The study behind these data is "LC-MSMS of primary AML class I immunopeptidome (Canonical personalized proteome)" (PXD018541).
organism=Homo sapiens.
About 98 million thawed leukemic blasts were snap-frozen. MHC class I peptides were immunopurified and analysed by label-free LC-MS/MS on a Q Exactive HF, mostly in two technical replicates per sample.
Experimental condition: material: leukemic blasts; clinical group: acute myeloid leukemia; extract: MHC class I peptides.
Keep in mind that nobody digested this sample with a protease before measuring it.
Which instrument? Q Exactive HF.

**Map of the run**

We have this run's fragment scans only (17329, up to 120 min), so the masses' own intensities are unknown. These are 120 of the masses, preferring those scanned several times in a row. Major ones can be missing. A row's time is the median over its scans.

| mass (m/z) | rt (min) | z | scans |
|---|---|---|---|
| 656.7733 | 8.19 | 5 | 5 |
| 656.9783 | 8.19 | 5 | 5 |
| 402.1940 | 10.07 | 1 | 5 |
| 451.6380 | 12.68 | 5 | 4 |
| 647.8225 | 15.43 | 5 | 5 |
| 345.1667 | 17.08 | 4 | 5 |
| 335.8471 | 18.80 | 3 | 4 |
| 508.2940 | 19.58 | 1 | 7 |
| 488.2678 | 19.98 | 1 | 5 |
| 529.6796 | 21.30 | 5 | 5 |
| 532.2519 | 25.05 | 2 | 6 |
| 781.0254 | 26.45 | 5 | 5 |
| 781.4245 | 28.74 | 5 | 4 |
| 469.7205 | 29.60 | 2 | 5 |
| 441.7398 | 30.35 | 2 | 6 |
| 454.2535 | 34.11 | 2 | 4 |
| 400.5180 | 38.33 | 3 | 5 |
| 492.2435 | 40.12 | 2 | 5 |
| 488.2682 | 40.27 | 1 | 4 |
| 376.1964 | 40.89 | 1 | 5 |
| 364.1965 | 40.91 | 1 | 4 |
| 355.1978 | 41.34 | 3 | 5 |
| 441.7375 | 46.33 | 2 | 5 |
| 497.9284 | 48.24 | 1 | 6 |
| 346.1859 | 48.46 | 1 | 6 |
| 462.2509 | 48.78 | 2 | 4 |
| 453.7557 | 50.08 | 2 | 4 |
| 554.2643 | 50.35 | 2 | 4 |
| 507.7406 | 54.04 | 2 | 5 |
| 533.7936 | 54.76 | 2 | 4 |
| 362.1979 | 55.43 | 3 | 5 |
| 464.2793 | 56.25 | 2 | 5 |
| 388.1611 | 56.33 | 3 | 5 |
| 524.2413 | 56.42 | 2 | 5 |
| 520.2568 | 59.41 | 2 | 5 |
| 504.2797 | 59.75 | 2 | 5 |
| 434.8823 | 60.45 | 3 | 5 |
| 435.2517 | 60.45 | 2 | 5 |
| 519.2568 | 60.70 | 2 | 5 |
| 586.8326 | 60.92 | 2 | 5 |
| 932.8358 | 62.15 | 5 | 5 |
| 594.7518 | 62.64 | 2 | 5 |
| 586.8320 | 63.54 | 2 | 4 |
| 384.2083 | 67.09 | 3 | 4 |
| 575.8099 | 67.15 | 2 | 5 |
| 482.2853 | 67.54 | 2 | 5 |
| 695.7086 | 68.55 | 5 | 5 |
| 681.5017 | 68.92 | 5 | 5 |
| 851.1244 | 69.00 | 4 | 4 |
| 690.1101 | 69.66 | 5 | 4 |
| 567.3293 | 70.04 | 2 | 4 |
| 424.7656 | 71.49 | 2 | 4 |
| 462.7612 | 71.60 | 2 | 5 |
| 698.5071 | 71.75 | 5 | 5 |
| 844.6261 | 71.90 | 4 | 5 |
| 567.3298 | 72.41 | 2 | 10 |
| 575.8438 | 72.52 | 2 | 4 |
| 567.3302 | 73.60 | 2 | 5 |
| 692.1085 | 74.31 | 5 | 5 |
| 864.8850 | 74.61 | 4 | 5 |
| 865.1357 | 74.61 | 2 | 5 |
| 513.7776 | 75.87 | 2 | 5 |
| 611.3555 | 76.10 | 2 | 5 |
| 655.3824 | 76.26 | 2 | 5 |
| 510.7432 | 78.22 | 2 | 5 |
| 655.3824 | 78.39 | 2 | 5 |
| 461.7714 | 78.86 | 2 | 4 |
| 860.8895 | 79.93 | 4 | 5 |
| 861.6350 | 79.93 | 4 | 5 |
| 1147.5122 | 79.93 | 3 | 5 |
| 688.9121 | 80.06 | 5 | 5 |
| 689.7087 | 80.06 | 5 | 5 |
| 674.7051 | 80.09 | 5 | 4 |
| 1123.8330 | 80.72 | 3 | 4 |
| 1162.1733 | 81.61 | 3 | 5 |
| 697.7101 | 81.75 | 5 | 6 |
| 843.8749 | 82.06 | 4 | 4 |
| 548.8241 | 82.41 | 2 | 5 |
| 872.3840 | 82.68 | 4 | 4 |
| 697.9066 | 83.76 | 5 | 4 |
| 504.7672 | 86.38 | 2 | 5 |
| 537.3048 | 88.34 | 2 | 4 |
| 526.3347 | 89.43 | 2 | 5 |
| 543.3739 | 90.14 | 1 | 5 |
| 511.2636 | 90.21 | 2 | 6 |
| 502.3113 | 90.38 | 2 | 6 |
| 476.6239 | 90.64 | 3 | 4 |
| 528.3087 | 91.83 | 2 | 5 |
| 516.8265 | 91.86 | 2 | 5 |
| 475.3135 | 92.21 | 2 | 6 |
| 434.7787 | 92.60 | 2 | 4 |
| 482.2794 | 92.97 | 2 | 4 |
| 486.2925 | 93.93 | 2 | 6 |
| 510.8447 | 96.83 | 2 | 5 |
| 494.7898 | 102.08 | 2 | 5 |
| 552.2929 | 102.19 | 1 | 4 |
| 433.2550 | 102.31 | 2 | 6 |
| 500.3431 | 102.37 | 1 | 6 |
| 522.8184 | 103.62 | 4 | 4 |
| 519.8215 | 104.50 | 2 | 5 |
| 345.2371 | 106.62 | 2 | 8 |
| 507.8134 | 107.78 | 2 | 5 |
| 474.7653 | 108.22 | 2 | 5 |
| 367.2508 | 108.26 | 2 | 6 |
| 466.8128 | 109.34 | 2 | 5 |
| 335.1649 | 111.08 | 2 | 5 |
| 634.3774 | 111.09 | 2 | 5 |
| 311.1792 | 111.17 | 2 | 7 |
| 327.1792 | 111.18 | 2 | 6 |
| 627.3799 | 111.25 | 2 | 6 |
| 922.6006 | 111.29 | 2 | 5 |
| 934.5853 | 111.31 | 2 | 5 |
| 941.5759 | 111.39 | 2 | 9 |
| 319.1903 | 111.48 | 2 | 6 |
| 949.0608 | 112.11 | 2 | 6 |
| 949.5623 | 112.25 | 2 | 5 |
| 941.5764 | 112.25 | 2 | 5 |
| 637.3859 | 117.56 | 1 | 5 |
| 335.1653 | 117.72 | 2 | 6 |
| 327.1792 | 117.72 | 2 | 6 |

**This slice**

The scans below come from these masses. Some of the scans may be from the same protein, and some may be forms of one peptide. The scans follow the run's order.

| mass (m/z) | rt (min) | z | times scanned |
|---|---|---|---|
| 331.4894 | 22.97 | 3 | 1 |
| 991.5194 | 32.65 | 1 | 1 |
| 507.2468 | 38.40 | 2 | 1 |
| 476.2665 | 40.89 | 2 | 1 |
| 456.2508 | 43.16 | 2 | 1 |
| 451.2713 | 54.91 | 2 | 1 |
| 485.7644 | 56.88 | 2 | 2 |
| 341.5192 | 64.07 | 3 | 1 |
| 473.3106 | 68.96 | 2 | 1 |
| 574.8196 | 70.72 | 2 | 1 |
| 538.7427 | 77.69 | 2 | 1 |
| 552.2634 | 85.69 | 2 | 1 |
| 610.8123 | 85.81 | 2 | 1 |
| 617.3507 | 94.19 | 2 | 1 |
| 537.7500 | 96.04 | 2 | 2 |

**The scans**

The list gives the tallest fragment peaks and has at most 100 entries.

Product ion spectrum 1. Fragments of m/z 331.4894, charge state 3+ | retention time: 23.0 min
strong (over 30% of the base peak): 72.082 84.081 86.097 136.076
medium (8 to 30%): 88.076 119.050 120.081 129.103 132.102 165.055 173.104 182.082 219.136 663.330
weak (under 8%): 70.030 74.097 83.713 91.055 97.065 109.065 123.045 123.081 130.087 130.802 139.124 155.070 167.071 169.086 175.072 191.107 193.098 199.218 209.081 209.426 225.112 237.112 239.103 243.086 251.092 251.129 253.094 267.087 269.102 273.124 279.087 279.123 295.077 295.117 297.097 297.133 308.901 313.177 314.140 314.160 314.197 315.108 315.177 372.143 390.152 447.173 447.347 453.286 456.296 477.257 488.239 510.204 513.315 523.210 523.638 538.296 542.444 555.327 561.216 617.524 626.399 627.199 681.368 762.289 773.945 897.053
Assignments: imm. V 72.082, imm. L/I 86.097, y1 132.102, b2 253.094, b3-H2O 372.143, b3 390.152, b4 447.173, b5 561.216, b7 762.289
Likeliest peptide: DHHGNSNVL
How sure: confident
Also possible: -

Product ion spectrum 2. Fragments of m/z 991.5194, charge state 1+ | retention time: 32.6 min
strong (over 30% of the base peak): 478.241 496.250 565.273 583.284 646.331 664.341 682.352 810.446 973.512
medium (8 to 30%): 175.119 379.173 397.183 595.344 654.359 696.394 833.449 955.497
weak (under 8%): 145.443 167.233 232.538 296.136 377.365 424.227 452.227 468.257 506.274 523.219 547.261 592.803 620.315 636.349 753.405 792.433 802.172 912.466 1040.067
Assignments: b3 296.136, b4-H2O 379.173, b4 397.183, a5 468.257, b5-H2O 478.241, b5 496.250, b6-H2O 565.273, b6 583.284, y5 595.344, a7 654.359, b7-H2O 664.341, b7 682.352, y6 696.394, b8-H2O 792.433, b8 810.446, y7 833.449, parent-H2O 973.512
Likeliest peptide: GTHTVSVKY
How sure: confident
Also possible: -

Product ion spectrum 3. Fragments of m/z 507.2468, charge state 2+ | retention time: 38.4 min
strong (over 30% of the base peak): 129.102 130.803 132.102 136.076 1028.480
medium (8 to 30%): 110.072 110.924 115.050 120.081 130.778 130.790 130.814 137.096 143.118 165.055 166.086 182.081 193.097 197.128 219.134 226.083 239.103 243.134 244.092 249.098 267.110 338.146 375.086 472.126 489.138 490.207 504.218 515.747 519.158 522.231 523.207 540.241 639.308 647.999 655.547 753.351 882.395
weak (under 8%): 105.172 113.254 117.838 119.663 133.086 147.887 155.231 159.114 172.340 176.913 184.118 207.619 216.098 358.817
Assignments: imm. H 110.072, y1 132.102, y2-H2O 243.134, b2-H2O 249.098, b2 267.110, b3 338.146, b5-H2O 522.231, b5 540.241, b6 639.308, b7 753.351, b8 882.395
Likeliest peptide: EHATTVNEL
How sure: confident
Also possible: -

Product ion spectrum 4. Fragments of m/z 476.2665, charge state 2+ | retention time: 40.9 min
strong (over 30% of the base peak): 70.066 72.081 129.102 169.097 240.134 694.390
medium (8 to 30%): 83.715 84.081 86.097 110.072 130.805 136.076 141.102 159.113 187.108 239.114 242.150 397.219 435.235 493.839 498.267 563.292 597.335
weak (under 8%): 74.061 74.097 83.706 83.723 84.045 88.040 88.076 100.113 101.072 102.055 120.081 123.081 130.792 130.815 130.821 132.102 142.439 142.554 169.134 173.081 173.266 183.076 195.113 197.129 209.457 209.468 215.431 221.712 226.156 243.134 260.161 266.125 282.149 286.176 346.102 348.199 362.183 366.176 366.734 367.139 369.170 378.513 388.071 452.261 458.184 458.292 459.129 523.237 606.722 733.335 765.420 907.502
Assignments: imm. P 70.066, imm. V 72.081, imm. T 74.061, imm. Q-NH3 84.045, imm. L/I 86.097, imm. Q 101.072, imm. H 110.072, y1 132.102, a2 159.113, b2-H2O 169.097, int. PV-CO 169.134, b2 187.108, int. PV 197.129, int. TH 239.114, b3-H2O 240.134, y2-H2O 242.150, y2-NH3 243.134, y2 260.161, int. HQ 266.125, y3 397.219, int. PVTH 435.235, y4 498.267, int. PVTHQ 563.292, y5 597.335, y6 694.390, y7 765.420
Likeliest peptide: VSAPVTHQL
How sure: confident
Also possible: -

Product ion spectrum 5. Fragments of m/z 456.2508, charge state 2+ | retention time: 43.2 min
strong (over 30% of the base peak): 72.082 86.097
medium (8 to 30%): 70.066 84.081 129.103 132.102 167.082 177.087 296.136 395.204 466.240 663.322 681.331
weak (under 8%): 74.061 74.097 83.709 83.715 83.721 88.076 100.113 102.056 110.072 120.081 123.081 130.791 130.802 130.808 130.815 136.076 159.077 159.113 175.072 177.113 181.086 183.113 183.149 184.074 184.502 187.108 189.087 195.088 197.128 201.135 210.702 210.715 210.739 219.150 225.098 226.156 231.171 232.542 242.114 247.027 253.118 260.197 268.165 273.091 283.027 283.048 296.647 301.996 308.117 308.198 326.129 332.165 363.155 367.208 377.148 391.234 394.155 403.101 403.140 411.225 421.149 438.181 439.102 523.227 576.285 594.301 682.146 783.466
Assignments: imm. V 72.082, imm. L/I 86.097, imm. H 110.072, y1 132.102, int. SV-CO 159.113, int. SV 187.108, b2 225.098, y2 231.171, b3 296.136, b7-H2O(2+) 332.165, a4 367.208, b4 395.204, b5 466.240, b6-H2O 576.285, b6 594.301, b7-H2O 663.322, b7 681.331
Likeliest peptide: SHAVAQSVL
How sure: confident
Also possible: -

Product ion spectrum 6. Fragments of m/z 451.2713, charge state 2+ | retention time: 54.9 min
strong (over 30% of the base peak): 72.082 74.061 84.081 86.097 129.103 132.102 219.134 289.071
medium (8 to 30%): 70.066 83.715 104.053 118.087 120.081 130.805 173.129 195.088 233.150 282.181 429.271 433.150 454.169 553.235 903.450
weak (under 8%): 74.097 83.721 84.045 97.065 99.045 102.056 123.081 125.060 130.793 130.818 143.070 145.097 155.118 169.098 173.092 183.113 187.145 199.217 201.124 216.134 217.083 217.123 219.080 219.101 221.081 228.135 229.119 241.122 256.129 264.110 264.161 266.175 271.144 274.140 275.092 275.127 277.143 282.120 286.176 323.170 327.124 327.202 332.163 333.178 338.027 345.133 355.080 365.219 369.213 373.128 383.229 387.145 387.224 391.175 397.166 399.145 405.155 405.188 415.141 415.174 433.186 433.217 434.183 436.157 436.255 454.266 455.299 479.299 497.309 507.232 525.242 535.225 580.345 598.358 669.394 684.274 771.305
Assignments: imm. P 70.066, imm. T 74.061, imm. K-NH3 84.081, imm. L/I 86.097, y1 132.102, b2 216.134, y2 233.150, int. SPA 256.129, int. TAT 274.140, int. PAI 282.181, y3-H2O 286.176, int. SPAI 369.213, int. PAIT 383.229, y4-H2O 387.224, int. PAITA 454.266, b5-H2O 479.299, b5 497.309, b6-H2O 580.345, b6 598.358, b7 669.394
Likeliest peptide: KSPAITATL
How sure: confident
Also possible: -
Probably co-isolated: GHSGDVMSL, charge 2, m/z 451.71; its peaks: b2 195.088, y2 219.134, b3 282.120, b5 454.169, b6 553.235, b7 684.274, b8 771.305

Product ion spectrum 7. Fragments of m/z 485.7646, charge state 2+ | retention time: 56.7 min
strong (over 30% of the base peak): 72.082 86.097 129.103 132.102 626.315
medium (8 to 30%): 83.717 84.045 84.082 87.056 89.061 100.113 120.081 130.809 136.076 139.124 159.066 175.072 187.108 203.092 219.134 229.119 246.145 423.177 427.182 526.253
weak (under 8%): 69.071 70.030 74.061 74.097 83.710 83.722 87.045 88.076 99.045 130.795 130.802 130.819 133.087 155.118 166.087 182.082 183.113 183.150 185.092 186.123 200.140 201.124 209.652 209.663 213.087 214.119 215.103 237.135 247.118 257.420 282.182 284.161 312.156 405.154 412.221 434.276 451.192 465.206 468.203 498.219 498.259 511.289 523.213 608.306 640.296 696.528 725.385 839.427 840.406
Assignments: imm. V 72.082, imm. K-NH3 84.082, imm. L/I 86.097, imm. N 87.056, y1 132.102, b2-NH3 183.113, int. PD-CO 185.092, int. VN-CO 186.123, int. DV-CO 187.108, b2 200.140, int. PD 213.087, int. VN 214.119, int. DV 215.103, y2-NH3 229.119, y2 246.145, int. PDV 312.156, b4 412.221, int. PDVD 427.182, b5 511.289, int. PDVDV 526.253, b6-H2O 608.306, b6 626.315, int. PDVDVN 640.296, b7 725.385, b8 839.427
Likeliest peptide: KAPDVDVNI
How sure: confident
Also possible: -

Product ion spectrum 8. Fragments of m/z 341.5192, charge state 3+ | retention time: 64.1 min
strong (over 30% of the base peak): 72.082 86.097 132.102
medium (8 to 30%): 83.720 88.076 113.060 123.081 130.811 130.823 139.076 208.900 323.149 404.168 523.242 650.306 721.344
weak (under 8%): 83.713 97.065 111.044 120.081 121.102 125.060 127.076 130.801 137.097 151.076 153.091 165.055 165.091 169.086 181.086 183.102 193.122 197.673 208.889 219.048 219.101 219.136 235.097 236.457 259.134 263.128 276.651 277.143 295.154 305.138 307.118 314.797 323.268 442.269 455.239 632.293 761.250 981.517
Assignments: imm. V 72.082, imm. L/I 86.097, imm. F 120.081, y1 132.102, b3 404.168, int. HFVA 455.239, b5-H2O 632.293, b5 650.306, b6 721.344
Likeliest peptide: EHHFVAVAL
How sure: fairly confident
Also possible: -

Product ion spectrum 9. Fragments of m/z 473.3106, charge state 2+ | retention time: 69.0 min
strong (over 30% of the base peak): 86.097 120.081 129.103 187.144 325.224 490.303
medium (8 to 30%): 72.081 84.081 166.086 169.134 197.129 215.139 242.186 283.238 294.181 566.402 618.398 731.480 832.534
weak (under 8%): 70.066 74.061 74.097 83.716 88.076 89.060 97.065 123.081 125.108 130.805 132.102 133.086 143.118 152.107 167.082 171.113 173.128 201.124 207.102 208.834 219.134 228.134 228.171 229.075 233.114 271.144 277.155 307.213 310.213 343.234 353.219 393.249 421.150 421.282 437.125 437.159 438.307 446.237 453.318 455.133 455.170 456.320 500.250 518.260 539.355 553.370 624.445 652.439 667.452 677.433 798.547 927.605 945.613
Assignments: imm. P 70.066, imm. V 72.081, imm. T 74.061, imm. K-NH3 84.081, imm. L/I 86.097, imm. F 120.081, y1 166.086, a2 187.144, b2-H2O 197.129, b2 215.139, int. VK 228.171, int. LK 242.186, y2-NH3 277.155, y2 294.181, b3-H2O 310.213, int. KPV 325.224, int. TLK 343.234, y3 393.249, b4-H2O 438.307, int. KPVK 453.318, b4 456.320, y4 490.303, b5 553.370, y5 618.398, a6 624.445, b6 652.439, y6 731.480, y7 832.534, parent 945.613
Likeliest peptide: LTLKPVKF
How sure: confident
Also possible: -

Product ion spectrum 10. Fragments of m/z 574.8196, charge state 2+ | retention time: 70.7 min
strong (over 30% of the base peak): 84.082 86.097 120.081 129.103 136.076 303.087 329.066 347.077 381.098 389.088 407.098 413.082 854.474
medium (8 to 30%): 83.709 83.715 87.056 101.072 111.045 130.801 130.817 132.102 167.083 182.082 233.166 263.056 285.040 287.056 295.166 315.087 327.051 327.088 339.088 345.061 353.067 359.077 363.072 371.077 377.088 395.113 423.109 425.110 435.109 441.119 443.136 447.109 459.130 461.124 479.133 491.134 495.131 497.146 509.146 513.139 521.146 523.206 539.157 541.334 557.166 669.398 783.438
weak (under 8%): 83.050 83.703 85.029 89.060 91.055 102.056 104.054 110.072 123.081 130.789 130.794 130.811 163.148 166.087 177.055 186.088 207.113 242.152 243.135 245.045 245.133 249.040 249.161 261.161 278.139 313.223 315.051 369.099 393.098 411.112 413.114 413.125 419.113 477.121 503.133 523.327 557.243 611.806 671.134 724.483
Assignments: imm. K-NH3 84.082, imm. L/I 86.097, imm. N 87.056, imm. Q 101.072, y1 132.102, imm. Y 136.076, y2 295.166, b3 313.223, b5-H2O 523.327, b5 541.334, b6 669.398, b7 783.438, b8 854.474
Likeliest peptide: KAIDIQNAYL
How sure: confident
Also possible: -

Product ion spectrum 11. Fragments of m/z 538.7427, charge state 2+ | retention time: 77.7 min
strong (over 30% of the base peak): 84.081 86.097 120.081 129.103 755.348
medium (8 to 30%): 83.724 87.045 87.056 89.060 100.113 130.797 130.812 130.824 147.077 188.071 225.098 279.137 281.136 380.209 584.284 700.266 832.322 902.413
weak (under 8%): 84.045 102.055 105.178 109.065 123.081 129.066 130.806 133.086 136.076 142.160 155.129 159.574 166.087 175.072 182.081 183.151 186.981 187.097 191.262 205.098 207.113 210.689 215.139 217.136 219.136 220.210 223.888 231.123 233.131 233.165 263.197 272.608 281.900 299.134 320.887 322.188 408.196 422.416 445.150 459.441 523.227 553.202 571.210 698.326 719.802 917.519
Assignments: imm. N 87.056, imm. F 120.081, a2 147.077, y1 166.087, b2 175.072, y2 322.188, y4 584.284, y5 698.326, y6 755.348, y7 902.413
Likeliest peptide: SSFGNFDRF
How sure: confident
Also possible: -

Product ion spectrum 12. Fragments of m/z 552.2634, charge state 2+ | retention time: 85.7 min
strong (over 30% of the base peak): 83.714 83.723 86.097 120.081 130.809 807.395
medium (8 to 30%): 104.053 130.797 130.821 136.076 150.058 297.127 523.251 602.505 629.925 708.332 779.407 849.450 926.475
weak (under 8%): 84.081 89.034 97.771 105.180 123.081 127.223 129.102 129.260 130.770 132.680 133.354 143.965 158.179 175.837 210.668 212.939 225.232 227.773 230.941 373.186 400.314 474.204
Assignments: imm. M 104.053, imm. F 120.081, y1 150.058, y2 297.127, b3 373.186, b6 708.332, a7 779.407, b7 807.395
Likeliest peptide: TRDSTFVFM
How sure: confident
Also possible: -

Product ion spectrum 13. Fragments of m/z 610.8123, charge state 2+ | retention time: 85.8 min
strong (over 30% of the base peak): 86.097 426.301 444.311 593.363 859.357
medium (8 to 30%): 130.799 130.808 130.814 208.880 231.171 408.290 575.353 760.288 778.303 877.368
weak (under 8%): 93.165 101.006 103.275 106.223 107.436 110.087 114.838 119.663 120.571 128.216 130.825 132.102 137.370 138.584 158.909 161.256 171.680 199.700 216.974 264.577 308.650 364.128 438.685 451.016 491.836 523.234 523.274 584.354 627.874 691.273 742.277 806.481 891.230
Assignments: imm. L/I 86.097, y1 132.102, y2 231.171, b3 364.128, b6 691.273, b7-H2O 760.288, b7 778.303, b8-H2O 859.357, b8 877.368
Likeliest peptide: (-17.03)-QHDPETSVLVL
How sure: confident
Also possible: -

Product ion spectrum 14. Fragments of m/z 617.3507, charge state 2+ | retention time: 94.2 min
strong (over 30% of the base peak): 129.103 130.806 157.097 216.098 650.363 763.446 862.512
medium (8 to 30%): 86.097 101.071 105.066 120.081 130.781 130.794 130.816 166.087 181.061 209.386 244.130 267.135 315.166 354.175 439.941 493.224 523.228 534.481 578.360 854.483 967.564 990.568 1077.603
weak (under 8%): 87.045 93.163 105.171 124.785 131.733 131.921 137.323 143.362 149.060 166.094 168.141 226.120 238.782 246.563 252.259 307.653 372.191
Assignments: imm. L/I 86.097, imm. Q 101.071, imm. F 120.081, a2 129.103, b2 157.097, y1 166.087, int. SQ 216.098, b3-H2O 226.120, b3 244.130, y2 267.135, int. VSQ 315.166, b4-H2O 354.175, b4 372.191, y5 650.363, y6 763.446, b8 854.483, y7 862.512, b9 967.564, y8 990.568, y9 1077.603
Likeliest peptide: GVSQVLNRLTF
How sure: confident
Also possible: -

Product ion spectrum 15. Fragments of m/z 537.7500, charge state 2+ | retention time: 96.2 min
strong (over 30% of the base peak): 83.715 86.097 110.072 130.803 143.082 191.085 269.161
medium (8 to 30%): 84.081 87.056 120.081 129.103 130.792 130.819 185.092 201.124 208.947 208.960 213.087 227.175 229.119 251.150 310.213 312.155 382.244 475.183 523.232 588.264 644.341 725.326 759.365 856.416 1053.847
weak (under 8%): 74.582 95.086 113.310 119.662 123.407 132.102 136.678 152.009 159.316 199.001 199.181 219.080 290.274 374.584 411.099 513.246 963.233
Assignments: imm. L/I 86.097, imm. H 110.072, imm. F 120.081, y1 132.102, a2 191.085, b2 219.080, y2-H2O 251.150, y2 269.161, y3 382.244, int. PDFD 475.183, int. FDLH 513.246, int. PDFDL 588.264, y5 644.341, int. PDFDLH 725.326, y6 759.365, y7 856.416
Likeliest peptide: SMPDFDLHL
How sure: confident
Also possible: -

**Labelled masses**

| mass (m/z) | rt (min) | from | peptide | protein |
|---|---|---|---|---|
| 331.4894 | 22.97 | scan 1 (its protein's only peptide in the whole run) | DHHGNSNVL | BAHCC1 (rests on one peptide) |
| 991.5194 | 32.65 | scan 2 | GTHTVSVKY | FLNA |
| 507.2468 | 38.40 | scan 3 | EHATTVNEL | GCC2 |
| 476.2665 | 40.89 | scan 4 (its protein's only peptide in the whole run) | VSAPVTHQL | CSPP1 (rests on one peptide) |
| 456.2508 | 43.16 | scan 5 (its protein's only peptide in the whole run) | SHAVAQSVL | SNX19 (rests on one peptide) |
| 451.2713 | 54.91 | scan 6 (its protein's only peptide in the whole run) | KSPAITATL | UBA3 (rests on one peptide) |
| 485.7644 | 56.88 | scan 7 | KAPDVDVNI | AHNAK |
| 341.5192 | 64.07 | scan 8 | EHHFVAVAL | AASDHPPT |
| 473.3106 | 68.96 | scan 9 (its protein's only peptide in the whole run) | LTLKPVKF | EIF3M (rests on one peptide) |
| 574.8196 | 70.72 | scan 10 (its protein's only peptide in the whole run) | KAIDIQNAYL | DAPK1 (rests on one peptide) |
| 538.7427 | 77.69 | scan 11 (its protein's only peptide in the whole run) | SSFGNFDRF | SAMSN1 (rests on one peptide) |
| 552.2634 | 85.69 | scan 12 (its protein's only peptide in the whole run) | TRDSTFVFM | FBXO11 (rests on one peptide) |
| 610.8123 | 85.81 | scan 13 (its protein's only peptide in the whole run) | (-17.03)-QHDPETSVLVL | GANAB (rests on one peptide) |
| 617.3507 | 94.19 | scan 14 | GVSQVLNRLTF | POLR2B |
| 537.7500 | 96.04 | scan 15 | SMPDFDLHL | AHNAK |

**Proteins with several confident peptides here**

- Scans 7 and 15: 2 peptides of Neuroblast differentiation-associated protein AHNAK (AHNAK, Q09666). These scans cover residues 2580-2588 and 5056-5064 of its 5890 residues.